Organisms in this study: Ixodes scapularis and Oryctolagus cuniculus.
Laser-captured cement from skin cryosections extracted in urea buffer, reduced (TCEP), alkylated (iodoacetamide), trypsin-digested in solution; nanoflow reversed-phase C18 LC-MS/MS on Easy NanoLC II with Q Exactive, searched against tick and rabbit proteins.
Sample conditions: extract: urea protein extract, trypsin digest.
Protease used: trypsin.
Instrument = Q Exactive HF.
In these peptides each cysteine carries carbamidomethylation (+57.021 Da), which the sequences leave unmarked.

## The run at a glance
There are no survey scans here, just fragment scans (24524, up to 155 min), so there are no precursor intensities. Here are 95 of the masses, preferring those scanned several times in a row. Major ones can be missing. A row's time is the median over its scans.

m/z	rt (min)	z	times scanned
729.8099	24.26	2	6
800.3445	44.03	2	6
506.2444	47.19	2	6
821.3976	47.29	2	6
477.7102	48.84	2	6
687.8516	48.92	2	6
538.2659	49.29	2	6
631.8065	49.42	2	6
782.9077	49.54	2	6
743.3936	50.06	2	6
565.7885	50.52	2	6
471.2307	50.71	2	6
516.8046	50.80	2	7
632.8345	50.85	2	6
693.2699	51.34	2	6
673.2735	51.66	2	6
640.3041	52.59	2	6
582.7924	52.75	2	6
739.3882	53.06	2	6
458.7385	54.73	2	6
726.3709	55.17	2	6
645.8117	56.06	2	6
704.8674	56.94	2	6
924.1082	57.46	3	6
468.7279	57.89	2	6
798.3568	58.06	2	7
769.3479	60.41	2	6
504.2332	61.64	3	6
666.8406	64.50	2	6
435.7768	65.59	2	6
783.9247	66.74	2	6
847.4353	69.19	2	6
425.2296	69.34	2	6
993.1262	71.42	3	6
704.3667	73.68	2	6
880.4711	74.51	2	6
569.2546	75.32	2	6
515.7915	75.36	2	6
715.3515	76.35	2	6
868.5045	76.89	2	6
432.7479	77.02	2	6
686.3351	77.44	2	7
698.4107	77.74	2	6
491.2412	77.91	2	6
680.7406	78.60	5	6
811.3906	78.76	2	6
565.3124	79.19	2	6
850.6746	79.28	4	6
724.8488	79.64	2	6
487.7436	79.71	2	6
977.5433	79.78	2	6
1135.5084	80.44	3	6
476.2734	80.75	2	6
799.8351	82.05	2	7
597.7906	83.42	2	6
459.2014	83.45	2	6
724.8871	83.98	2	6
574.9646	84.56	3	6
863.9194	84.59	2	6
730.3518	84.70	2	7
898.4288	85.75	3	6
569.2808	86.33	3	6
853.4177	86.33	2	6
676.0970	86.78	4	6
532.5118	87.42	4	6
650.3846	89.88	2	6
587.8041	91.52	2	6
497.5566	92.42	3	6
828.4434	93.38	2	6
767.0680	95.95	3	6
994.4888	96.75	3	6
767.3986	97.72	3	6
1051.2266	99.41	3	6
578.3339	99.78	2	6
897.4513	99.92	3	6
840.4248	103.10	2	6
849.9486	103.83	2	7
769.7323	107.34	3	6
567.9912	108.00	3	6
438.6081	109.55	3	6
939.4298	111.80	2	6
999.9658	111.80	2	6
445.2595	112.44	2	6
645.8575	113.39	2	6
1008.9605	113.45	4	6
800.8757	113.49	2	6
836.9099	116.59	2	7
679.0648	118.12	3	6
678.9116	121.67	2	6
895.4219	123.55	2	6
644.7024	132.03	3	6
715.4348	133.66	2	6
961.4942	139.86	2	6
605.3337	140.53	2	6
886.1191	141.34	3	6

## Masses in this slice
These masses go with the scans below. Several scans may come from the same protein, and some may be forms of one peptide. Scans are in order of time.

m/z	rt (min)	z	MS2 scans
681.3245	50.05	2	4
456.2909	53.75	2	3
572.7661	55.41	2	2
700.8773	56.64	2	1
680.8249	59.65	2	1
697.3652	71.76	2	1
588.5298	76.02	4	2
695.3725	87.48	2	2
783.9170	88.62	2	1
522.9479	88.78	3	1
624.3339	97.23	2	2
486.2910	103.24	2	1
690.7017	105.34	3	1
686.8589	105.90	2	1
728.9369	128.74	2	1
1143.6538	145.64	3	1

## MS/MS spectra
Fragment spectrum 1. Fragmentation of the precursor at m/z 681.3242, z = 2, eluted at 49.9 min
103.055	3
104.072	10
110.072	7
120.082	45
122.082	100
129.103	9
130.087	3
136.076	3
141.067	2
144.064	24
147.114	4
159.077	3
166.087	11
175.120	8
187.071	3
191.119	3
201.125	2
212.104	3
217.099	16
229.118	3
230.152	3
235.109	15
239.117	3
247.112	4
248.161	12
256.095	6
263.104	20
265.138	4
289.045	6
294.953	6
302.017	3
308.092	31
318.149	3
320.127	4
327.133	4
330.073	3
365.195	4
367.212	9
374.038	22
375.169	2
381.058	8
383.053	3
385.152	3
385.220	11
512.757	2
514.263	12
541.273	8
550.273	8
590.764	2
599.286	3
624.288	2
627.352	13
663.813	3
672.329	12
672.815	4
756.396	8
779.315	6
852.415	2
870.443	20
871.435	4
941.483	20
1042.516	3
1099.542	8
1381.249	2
Assigned peaks: y1 147.114 | y2 248.161 | y3 385.220 | y4 514.263 | y5 627.352 | y6 756.396 | y7 870.443 | y8 941.483 | y9 1042.516 | y10 1099.542 | y10++ 550.273 | b2 263.104 | b3 320.127 | y1-H2O 129.103 | y1-NH3 130.087 | y2-H2O 230.152 | y3-H2O 367.212 | y7-H2O 852.415 | y9-H2O++ 512.757 | y10-H2O++ 541.273 | y11-NH3++ 599.286 | a2 235.109 | precursor-H2O++ 672.329 | precursor-NH3++ 672.815 | internal GT-H2O 141.067 | internal GT 159.077 | internal HT 239.117 | H immonium 110.072 | F immonium 120.082
Interpretation: FDGTANELEHTK [99%]
Source protein: Protein disulfide-isomerase (8037869, B7Q9F1)

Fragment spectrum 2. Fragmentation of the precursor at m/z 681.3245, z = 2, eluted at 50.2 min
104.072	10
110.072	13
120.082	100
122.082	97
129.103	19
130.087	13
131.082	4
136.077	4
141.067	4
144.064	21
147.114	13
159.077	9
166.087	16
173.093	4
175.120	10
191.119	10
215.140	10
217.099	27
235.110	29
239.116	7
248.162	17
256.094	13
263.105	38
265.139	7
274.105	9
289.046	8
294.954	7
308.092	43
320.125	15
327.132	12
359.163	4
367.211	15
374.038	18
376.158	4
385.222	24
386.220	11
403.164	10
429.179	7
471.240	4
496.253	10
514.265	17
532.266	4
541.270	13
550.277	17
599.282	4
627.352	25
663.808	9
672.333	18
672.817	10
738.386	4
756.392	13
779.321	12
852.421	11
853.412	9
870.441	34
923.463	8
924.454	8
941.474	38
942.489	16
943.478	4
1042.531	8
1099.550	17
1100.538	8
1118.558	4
The same precursor as scan 1 and at about the same time. Recurring here: scan 1's y4, y5, y6, y7, y8, y9, y10 and y10++.
Assigned peaks: y1 147.114 | y2 248.162 | y3 385.222 | y4 514.265 | y5 627.352 | y6 756.392 | y7 870.441 | y8 941.474 | y8++ 471.240 | y9 1042.531 | y10 1099.550 | y10++ 550.277 | b2 263.105 | b3 320.125 | y1-H2O 129.103 | y1-NH3 130.087 | y3-H2O 367.211 | y4-H2O 496.253 | y6-H2O 738.386 | y7-H2O 852.421 | y7-NH3 853.412 | y8-H2O 923.463 | y8-NH3 924.454 | y10-H2O++ 541.270 | y11-NH3++ 599.282 | b4-H2O 403.164 | a2 235.110 | precursor-NH3++ 672.817 | internal GT-CO 131.082 | internal GT-H2O 141.067 | internal GT 159.077 | internal TA 173.093 | internal HT 239.116 | internal DGT-H2O 256.094 | internal DGT 274.105 | H immonium 110.072 | F immonium 120.082
Interpretation: FDGTANELEHTK [99%]
Source protein: Protein disulfide-isomerase (8037869, B7Q9F1)

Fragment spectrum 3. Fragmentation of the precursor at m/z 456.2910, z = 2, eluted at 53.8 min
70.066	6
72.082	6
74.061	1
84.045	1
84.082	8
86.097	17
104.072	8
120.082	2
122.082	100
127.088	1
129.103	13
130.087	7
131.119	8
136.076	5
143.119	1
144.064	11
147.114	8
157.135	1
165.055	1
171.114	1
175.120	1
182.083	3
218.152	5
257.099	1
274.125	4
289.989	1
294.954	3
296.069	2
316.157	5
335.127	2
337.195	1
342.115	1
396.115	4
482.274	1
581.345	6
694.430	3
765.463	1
Assigned peaks: y1 147.114 | y2 218.152 | b4 482.274 | b5 581.345 | b6 694.430 | b7 765.463 | y1-H2O 129.103 | y1-NH3 130.087 | P immonium 70.066 | V immonium 72.082 | K-NH3 immonium 84.082 | L/I immonium 86.097
Interpretation: RPDLVIAK [75%]
Source protein: Protein disulfide-isomerase (8037869, B7Q9F1), if the peptide is right

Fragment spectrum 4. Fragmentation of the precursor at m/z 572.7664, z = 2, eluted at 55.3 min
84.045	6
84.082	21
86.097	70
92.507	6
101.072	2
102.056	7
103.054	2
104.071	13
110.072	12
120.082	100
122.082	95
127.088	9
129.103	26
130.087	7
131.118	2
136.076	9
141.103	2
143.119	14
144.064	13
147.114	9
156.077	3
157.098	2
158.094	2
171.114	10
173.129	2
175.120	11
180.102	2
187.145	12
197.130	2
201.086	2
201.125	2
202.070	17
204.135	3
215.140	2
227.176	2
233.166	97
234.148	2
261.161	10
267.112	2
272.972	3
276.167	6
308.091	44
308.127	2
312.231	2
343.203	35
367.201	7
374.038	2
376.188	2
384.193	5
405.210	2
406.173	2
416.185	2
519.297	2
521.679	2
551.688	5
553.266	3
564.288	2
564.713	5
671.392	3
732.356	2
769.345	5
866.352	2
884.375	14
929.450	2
Assigned peaks: y1 147.114 | y2 204.135 | y3 367.201 | y5 553.266 | y7 769.345 | y8 884.375 | b2 261.161 | b3 376.188 | y1-H2O 129.103 | y1-NH3 130.087 | y8-H2O 866.352 | a2 233.166 | E-H2O immonium 84.045 | K-NH3 immonium 84.082 | L/I immonium 86.097 | E immonium 102.056 | F immonium 120.082 | Y immonium 136.076
Interpretation: FIDTDGEYGK [99%]
Source protein: Protein disulfide-isomerase (8037869, B7Q9F1)

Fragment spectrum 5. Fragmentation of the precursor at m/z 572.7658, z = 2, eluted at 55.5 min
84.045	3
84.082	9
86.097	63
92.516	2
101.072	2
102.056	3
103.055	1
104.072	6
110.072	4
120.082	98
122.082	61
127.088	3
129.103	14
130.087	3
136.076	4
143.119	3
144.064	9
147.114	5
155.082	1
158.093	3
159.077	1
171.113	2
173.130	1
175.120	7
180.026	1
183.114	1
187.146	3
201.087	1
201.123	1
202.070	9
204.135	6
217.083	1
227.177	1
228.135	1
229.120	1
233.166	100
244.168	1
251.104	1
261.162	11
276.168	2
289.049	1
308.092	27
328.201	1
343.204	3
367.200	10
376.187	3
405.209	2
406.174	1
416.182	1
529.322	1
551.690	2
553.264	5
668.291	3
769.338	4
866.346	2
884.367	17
The same precursor as scan 4 and at about the same time. Shared peaks include scan 4's b2, b3, y1, y2, y3, y5, y7 and y8.
Assigned peaks: y1 147.114 | y2 204.135 | y3 367.200 | y5 553.264 | y6 668.291 | y7 769.338 | y8 884.367 | b2 261.162 | b3 376.187 | y1-H2O 129.103 | y1-NH3 130.087 | a2 233.166 | internal ID-CO 201.123 | internal DT 217.083 | internal ID 229.120 | E-H2O immonium 84.045 | K-NH3 immonium 84.082 | L/I immonium 86.097 | E immonium 102.056 | F immonium 120.082 | Y immonium 136.076
Interpretation: FIDTDGEYGK [99%]
Source protein: Protein disulfide-isomerase (8037869, B7Q9F1)

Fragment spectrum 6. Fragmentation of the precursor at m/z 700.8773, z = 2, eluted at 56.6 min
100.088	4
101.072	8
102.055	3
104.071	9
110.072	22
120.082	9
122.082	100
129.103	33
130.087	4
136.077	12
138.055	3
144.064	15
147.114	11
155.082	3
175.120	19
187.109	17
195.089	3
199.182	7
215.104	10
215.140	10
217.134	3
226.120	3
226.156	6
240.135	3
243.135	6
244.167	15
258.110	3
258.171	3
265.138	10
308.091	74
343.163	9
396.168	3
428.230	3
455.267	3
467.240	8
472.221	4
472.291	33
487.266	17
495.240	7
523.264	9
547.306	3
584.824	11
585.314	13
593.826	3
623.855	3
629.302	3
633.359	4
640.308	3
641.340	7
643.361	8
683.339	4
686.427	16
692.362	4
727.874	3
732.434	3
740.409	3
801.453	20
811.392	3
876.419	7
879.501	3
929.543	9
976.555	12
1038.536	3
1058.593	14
Assigned peaks: y1 175.120 | y4 472.291 | y6 686.427 | y7 801.453 | y8 929.543 | y9 1058.593 | y10++ 593.826 | y11++ 643.361 | b2 215.104 | b3 343.163 | y4-NH3 455.267 | y10-H2O++ 584.824 | y10-NH3++ 585.314 | a2 187.109 | precursor-NH3++ 692.362 | Q immonium 101.072 | E immonium 102.055
Interpretation: DVQEKDTIPLSR [99%]
Source protein: Putative selenium dependent salivary glutathione peroxidase (A0A4D5SAU3)

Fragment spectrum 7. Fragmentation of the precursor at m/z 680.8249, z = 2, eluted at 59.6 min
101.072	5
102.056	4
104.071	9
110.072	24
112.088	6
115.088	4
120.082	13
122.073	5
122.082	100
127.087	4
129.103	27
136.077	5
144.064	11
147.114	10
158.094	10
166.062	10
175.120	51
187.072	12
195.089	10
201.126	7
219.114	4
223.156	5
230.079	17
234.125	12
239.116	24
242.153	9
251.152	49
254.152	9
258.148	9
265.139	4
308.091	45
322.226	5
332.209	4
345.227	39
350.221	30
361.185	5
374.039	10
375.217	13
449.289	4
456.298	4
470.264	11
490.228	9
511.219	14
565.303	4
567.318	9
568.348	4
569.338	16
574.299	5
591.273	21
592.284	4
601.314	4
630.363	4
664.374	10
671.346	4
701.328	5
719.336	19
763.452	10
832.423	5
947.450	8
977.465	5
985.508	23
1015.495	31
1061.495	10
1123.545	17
Assigned peaks: y1 175.120 | y3 361.185 | y4 490.228 | y5 591.273 | y6 719.336 | y7 832.423 | y8 947.450 | y9 1061.495 | b2 187.072 | y1-NH3 158.094 | y6-H2O 701.328 | b5-H2O 511.219 | a1 102.056 | Q immonium 101.072 | R-NH3 immonium 112.088
Interpretation: EGINDLQTEADR [99%]
Source protein: 3'(2'),5'-bisphosphate nucleotidase 1 (Q4VRW1)
Further peaks fit a co-eluting peptide: FARPEEVADVAR/2 at m/z 680.36, with b2 219.114 | y3 345.227 | b3 375.217 | b5 601.314 | y6 630.363 | y9 985.508 | b9 1015.495

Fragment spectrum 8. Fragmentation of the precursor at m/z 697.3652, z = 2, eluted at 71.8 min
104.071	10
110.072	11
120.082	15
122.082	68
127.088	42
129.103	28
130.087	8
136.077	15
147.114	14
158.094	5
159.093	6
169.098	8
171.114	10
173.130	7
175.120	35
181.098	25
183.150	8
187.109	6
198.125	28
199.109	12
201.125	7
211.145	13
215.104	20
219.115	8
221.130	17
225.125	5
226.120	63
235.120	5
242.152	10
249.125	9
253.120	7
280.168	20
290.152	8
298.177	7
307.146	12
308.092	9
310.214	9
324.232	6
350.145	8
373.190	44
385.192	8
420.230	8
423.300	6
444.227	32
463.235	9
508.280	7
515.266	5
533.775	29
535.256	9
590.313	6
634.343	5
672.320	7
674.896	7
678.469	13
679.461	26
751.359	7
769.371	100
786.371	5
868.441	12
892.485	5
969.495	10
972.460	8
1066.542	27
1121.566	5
Assigned peaks: y1 147.114 | y2 307.146 | y3 420.230 | y4 535.256 | y5 672.320 | y6 769.371 | y6++ 385.192 | y7 868.441 | y8 969.495 | y9 1066.542 | y9++ 533.775 | y10++ 590.313 | b2 215.104 | y1-H2O 129.103 | y1-NH3 130.087 | y6-H2O 751.359 | b5-H2O 508.280 | a2 187.109 | internal PTV-H2O 280.168 | internal PTV 298.177 | internal PHDI 463.235 | H immonium 110.072
Interpretation: VDLPTVPHDICK [99%]
Source protein: Proproteinase E, putative (IscW_ISCW011978, B7QA39)

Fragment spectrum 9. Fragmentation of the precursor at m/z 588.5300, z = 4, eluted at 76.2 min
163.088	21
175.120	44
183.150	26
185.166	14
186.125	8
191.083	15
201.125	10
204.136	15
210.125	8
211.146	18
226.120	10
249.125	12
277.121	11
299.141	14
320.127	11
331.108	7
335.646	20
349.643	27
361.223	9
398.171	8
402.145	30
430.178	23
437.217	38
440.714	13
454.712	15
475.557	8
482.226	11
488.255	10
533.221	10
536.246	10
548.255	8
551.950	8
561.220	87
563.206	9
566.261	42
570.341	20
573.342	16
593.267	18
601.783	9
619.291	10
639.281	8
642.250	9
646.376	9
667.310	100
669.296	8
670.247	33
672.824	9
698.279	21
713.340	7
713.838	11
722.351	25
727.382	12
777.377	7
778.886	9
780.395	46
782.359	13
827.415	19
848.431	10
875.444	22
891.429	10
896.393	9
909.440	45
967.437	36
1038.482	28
Assigned peaks: nothing assigned
Interpretation: no peptide assigned

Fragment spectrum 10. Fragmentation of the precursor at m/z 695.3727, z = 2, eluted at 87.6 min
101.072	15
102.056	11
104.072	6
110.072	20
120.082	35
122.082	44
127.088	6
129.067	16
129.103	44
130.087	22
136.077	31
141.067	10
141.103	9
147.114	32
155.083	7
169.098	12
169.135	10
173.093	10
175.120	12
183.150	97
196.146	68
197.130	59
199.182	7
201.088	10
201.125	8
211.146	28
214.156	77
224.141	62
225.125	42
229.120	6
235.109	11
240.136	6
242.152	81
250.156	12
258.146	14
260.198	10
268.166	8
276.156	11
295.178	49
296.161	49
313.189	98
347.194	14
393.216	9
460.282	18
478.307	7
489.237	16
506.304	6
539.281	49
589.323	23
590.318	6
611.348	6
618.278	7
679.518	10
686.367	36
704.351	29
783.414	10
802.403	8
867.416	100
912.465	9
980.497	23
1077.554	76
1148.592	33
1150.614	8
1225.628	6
Assigned peaks: y1 147.114 | y2 276.156 | y3 347.194 | y4 460.282 | y5 589.323 | y6 704.351 | y7 867.416 | y8 980.497 | y9 1077.554 | y9++ 539.281 | y10 1148.592 | b2 242.152 | b3 313.189 | y1-H2O 129.103 | y1-NH3 130.087 | y2-H2O 258.146 | b2-H2O 224.141 | b2-NH3 225.125 | b3-H2O 295.178 | b3-NH3 296.161 | b4-NH3 393.216 | b5-NH3 506.304 | b7-H2O 783.414 | b11-H2O 1225.628 | a1 101.072 | a2 214.156 | precursor-H2O++ 686.367 | internal AP-CO 141.103 | internal AP 169.098 | internal AE-CO 173.093 | internal PI-CO 183.150 | internal AE 201.088 | internal PI 211.146 | internal PIYD 489.237 | internal PIYDE 618.278 | E immonium 102.056 | Y immonium 136.077
Interpretation: QLAPIYDELAEK [99%]
Source protein: Protein disulfide-isomerase (8037869, B7Q9F1)

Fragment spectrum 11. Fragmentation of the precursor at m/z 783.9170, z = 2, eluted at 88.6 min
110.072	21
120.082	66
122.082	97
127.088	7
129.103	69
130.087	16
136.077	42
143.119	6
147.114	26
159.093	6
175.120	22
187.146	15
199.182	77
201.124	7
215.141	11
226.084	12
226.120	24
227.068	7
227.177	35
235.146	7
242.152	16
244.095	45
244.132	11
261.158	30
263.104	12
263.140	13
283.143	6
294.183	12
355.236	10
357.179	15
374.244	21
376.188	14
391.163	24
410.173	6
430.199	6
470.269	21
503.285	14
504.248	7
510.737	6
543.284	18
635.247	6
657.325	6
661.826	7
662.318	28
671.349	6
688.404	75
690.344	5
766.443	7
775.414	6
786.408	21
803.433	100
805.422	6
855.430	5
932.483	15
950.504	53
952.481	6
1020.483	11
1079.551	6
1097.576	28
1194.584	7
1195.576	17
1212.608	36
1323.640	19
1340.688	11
Assigned peaks: y1 147.114 | y7 803.433 | y8 950.504 | y9 1097.576 | y10 1212.608 | y11 1340.688 | b2 227.177 | b3 355.236 | b4 470.269 | y1-H2O 129.103 | y1-NH3 130.087 | y2-H2O 244.132 | y7-NH3 786.408 | y8-H2O 932.483 | y9-H2O 1079.551 | y10-H2O 1194.584 | y10-NH3 1195.576 | y11-NH3 1323.640 | y11-H2O++ 661.826 | y11-NH3++ 662.318 | a2 199.182 | precursor-NH3++ 775.414 | internal LQ 242.152 | internal QD 244.095 | internal DF 263.104 | internal LQD 357.179 | internal QDF 391.163 | internal DFF 410.173 | internal LQDF 504.248 | F immonium 120.082
Interpretation: LLQDFFNGKELDK [99%]
Source protein: Heat shock protein family A (Hsp70) member 8 (A0A5F9DTH8, Oryctolagus cuniculus)

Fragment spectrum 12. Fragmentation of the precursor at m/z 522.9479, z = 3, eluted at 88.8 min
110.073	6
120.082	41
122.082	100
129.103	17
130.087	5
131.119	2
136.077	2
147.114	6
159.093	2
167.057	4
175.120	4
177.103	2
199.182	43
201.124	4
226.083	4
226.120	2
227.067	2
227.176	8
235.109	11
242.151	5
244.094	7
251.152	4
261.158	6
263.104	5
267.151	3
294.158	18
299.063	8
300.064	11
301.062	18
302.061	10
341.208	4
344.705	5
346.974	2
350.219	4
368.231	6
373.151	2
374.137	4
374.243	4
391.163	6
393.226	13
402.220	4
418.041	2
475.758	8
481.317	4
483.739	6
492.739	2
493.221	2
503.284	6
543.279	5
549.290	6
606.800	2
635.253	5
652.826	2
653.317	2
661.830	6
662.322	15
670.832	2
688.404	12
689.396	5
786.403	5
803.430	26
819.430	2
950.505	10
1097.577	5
The same neutral mass as scan 11, in a different charge state and at about the same time. Recurring here: scan 11's b2, y1, y7, y8 and y9.
Assigned peaks: y1 147.114 | y6 689.396 | y7 803.430 | y7++ 402.220 | y8 950.505 | y8++ 475.758 | y9 1097.577 | y9++ 549.290 | y10++ 606.800 | y11++ 670.832 | b2 227.176 | y1-H2O 129.103 | y1-NH3 130.087 | y7-NH3 786.403 | y11-H2O++ 661.830 | y11-NH3++ 662.322 | a2 199.182 | internal QDF 391.163 | F immonium 120.082
Interpretation: LLQDFFNGKELDK [99%]
Source protein: Heat shock protein family A (Hsp70) member 8 (A0A5F9DTH8, Oryctolagus cuniculus)

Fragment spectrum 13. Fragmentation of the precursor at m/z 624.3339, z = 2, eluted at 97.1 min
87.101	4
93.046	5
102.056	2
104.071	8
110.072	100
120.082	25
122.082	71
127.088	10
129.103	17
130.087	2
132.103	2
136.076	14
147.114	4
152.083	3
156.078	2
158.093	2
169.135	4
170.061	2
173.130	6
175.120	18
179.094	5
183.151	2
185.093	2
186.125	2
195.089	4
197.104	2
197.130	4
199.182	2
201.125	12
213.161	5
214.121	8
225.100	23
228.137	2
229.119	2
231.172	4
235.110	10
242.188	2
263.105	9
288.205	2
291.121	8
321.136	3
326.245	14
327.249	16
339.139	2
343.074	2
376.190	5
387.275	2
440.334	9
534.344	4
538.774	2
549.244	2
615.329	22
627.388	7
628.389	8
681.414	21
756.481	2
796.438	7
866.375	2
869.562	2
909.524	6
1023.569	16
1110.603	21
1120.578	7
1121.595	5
Assigned peaks: y1 175.120 | y2 288.205 | y3 387.275 | y4 534.344 | y5 681.414 | y6 796.438 | y7 909.524 | y8 1023.569 | y9 1110.603 | b2 225.100 | b3 339.139 | y1-NH3 158.093 | b3-H2O 321.136 | b5-H2O 549.244 | a2 197.104 | precursor-H2O++ 615.329 | internal LD-CO 201.125 | internal VI 213.161 | internal NL 228.137 | internal LD 229.119 | internal DF-CO 235.110 | internal DF 263.105 | internal LDF 376.190 | H immonium 110.072 | F immonium 120.082
Interpretation: HSNLDFFVIR [99%]
Source protein: Isocitrate dehydrogenase [NAD] subunit, mitochondrial (A0A4D5RZJ5)

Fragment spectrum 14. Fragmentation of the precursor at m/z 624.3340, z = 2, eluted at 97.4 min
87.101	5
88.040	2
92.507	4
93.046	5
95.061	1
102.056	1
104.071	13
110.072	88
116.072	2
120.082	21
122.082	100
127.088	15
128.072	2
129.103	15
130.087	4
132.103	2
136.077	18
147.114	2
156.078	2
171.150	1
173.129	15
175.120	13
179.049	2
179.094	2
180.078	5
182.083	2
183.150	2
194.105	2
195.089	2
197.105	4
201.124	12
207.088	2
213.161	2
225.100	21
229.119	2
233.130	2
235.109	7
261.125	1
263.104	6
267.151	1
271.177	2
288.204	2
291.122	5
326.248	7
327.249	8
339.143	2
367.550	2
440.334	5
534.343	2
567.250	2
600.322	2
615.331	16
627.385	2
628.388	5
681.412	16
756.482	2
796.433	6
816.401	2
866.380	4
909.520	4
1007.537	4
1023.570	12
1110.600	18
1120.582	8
The same precursor as scan 13 and at about the same time. The peaks in common include scan 13's y1, y2, y4, y5, y6, y7, y8 and y9.
Assigned peaks: y1 175.120 | y2 288.204 | y4 534.343 | y5 681.412 | y6 796.433 | y7 909.520 | y8 1023.570 | y9 1110.600 | b2 225.100 | b3 339.143 | b5 567.250 | y2-NH3 271.177 | b2-H2O 207.088 | a2 197.105 | precursor-H2O++ 615.331 | internal LD-CO 201.124 | internal VI 213.161 | internal LD 229.119 | internal DF-CO 235.109 | internal DF 263.104 | D immonium 88.040 | H immonium 110.072 | F immonium 120.082
Interpretation: HSNLDFFVIR [99%]
Source protein: Isocitrate dehydrogenase [NAD] subunit, mitochondrial (A0A4D5RZJ5)

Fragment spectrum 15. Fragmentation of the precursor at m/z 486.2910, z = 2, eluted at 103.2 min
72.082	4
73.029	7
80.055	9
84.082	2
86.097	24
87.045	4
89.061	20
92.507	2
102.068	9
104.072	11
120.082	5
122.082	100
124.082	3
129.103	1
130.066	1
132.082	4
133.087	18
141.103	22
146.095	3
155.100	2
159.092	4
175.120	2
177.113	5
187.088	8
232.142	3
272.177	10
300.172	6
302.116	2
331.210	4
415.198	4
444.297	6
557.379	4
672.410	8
Assigned peaks: y1 175.120 | y2 232.142 | y3 331.210 | y4 444.297 | y5 557.379 | y6 672.410 | b2 300.172 | b3 415.198 | a2 272.177 | V immonium 72.082 | L/I immonium 86.097 | W immonium 159.092
Interpretation: LWDLIVGR [99%]
Source protein: Small ribosomal subunit protein RACK1 (Q4PM32)

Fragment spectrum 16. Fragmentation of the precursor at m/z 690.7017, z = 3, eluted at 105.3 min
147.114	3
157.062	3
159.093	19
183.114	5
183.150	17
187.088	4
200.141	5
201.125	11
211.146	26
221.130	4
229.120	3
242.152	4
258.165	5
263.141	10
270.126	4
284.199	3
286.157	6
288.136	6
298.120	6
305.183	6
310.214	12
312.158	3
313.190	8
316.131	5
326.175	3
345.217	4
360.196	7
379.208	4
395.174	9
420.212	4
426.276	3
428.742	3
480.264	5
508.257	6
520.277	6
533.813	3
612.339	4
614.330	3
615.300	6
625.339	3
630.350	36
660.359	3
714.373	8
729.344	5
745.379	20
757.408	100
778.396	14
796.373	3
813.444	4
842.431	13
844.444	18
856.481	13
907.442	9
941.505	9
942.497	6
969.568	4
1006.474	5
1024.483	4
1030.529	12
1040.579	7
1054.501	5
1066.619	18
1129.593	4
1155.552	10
Assigned peaks: y1 147.114 | y3 305.183 | y4 420.212 | y6 630.350 | y7 745.379 | y8 844.444 | y9 1030.529 | y10 1129.593 | b5 614.330 | b6 729.344 | b7 842.431 | b8 941.505 | b9 1040.579 | y6-H2O 612.339 | a2 200.141 | internal VDP 312.158 | internal DPL 326.175 | W immonium 159.093
Interpretation: NIKEEDLVVWVDPLDGTK [99%]
Source protein: 3'(2'),5'-bisphosphate nucleotidase 1 (Q4VRW1)

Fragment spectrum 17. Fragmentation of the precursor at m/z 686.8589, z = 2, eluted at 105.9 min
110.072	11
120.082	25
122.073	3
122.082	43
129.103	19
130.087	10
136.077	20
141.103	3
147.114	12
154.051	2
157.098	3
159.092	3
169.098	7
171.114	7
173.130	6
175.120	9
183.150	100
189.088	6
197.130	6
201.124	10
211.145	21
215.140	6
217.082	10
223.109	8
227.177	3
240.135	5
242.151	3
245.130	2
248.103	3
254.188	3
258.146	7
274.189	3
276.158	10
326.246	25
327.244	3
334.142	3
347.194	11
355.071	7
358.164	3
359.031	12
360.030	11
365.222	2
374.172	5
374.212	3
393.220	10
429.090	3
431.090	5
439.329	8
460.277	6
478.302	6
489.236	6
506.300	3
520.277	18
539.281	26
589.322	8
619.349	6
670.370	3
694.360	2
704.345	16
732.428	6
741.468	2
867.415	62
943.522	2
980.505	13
Compared with scan 10, the neutral mass is about 17.03 Da lighter. The peaks in common include scan 10's y2, y3, y4, y5, y6, y7, y8 and y9++.
Assigned peaks: y1 147.114 | y2 276.158 | y3 347.194 | y4 460.277 | y5 589.322 | y6 704.345 | y7 867.415 | y8 980.505 | y9++ 539.281 | b4 393.220 | b5 506.300 | y1-H2O 129.103 | y1-NH3 130.087 | y2-H2O 258.146 | a2 197.130 | a4 365.222 | a5 478.302 | internal DEL 358.164 | internal PIY 374.212 | internal PIYD 489.236 | Y immonium 136.077
Interpretation: (-17.03)-QLAPIYDELAEK [99%]
Source protein: Protein disulfide-isomerase (8037869, B7Q9F1)

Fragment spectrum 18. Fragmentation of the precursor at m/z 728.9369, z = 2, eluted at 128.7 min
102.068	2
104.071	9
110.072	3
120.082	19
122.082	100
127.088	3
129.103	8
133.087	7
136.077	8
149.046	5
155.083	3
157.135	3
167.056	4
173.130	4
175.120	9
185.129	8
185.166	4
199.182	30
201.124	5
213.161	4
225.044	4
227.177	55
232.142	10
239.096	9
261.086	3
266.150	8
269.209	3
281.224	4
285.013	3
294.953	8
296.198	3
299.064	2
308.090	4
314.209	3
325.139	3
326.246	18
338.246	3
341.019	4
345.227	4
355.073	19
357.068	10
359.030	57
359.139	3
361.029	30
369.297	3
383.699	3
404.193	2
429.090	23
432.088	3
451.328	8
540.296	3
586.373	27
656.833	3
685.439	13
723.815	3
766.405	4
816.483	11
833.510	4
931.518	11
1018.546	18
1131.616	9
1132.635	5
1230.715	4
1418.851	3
Assigned peaks: y1 175.120 | y2 232.142 | y3 345.227 | y6 586.373 | y7 685.439 | y8 816.483 | y9 931.518 | y10 1018.546 | y11 1131.616 | b2 227.177 | b3 326.246 | a2 199.182
Interpretation: ILVLSDMVGAIIGR [99%]
Source protein: Putative insulin-like growth factor 2 mrna-binding protein 1 isoform x2 (A0A4D5RJ24)

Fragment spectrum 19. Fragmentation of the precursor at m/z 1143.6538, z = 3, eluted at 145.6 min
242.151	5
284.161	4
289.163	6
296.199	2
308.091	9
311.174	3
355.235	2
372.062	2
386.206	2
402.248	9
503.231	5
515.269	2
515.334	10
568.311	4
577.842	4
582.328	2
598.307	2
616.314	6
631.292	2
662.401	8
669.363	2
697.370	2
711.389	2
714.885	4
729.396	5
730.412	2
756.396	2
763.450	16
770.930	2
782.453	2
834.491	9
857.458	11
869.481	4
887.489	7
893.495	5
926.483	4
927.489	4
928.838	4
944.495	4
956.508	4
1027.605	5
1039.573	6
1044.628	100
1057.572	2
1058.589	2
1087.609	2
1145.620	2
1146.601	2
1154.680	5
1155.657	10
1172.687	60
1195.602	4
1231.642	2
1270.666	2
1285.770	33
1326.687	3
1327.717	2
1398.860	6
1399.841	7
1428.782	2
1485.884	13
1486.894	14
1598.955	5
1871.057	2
Assigned peaks: y2 289.163 | y3 402.248 | y4 515.334 | y5 662.401 | y6 763.450 | y7 834.491 | y9 1044.628 | y10 1172.687 | y11 1285.770 | y12 1398.860 | y13 1485.884 | y14 1598.955 | b3 355.235 | b4 515.269 | b5 616.314 | b6 729.396 | b7 857.458 | b8 944.495 | b9 1057.572 | b11 1231.642 | y9-NH3 1027.605 | y10-H2O 1154.680 | y10-NH3 1155.657 | y10-H2O++ 577.842 | b5-H2O 598.307 | b6-H2O 711.389 | b8-H2O 926.483 | b9-H2O 1039.573 | b12-NH3 1327.717 | internal LQ 242.151 | internal LGSQ 386.206 | internal LQCT 503.231 | b8-H2O M+1 927.489 | y13 M+1 1486.894
Interpretation: ILQCTLQSISSLTLGSQLSLIQPLATFLLNR [99%]
Source protein: Secreted protein, putative (8041364, B7QHK3)

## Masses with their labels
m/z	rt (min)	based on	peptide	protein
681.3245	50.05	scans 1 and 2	FDGTANELEHTK	Protein disulfide-isomerase (B7Q9F1)
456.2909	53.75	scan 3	RPDLVIAK (uncertain)	Protein disulfide-isomerase (B7Q9F1), if the peptide is right
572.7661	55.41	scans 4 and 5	FIDTDGEYGK	Protein disulfide-isomerase (B7Q9F1)
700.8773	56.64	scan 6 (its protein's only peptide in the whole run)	DVQEKDTIPLSR	Putative selenium dependent salivary glutathione peroxidase (A0A4D5SAU3) (rests on one peptide)
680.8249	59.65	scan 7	EGINDLQTEADR	3'(2'),5'-bisphosphate nucleotidase 1 (Q4VRW1)
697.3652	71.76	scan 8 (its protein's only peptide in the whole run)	VDLPTVPHDICK	Proproteinase E, putative (B7QA39) (rests on one peptide)
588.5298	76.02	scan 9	unknown	-
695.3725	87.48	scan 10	QLAPIYDELAEK	Protein disulfide-isomerase (B7Q9F1)
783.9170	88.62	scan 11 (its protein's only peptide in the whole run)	LLQDFFNGKELDK	Heat shock protein family A (Hsp70) member 8 (A0A5F9DTH8) (rests on one peptide)
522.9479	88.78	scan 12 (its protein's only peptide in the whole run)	LLQDFFNGKELDK	Heat shock protein family A (Hsp70) member 8 (A0A5F9DTH8) (rests on one peptide)
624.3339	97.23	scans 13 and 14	HSNLDFFVIR	Isocitrate dehydrogenase [NAD] subunit, mitochondrial (A0A4D5RZJ5)
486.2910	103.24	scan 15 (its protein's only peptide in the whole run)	LWDLIVGR	Small ribosomal subunit protein RACK1 (Q4PM32) (rests on one peptide)
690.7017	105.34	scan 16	NIKEEDLVVWVDPLDGTK	3'(2'),5'-bisphosphate nucleotidase 1 (Q4VRW1)
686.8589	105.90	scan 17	(-17.03)-QLAPIYDELAEK	Protein disulfide-isomerase (B7Q9F1)
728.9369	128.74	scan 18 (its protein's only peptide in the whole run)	ILVLSDMVGAIIGR	Putative insulin-like growth factor 2 mrna-binding protein 1 isoform x2 (A0A4D5RJ24) (rests on one peptide)
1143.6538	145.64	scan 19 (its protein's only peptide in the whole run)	ILQCTLQSISSLTLGSQLSLIQPLATFLLNR	Secreted protein, putative (B7QHK3) (rests on one peptide)

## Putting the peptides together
- Scans 1, 2, 4, 5, 10 and 17: 3 peptides of Protein disulfide-isomerase (8037869, B7Q9F1). These scans cover residues 400-411, 424-435 and 467-476 of its 500 residues. Scan 3 may belong here too.
- Scans 7 and 16: 2 peptides of 3'(2'),5'-bisphosphate nucleotidase 1 (Q4VRW1). These scans cover residues 46-57 and 111-128 of its 316 residues.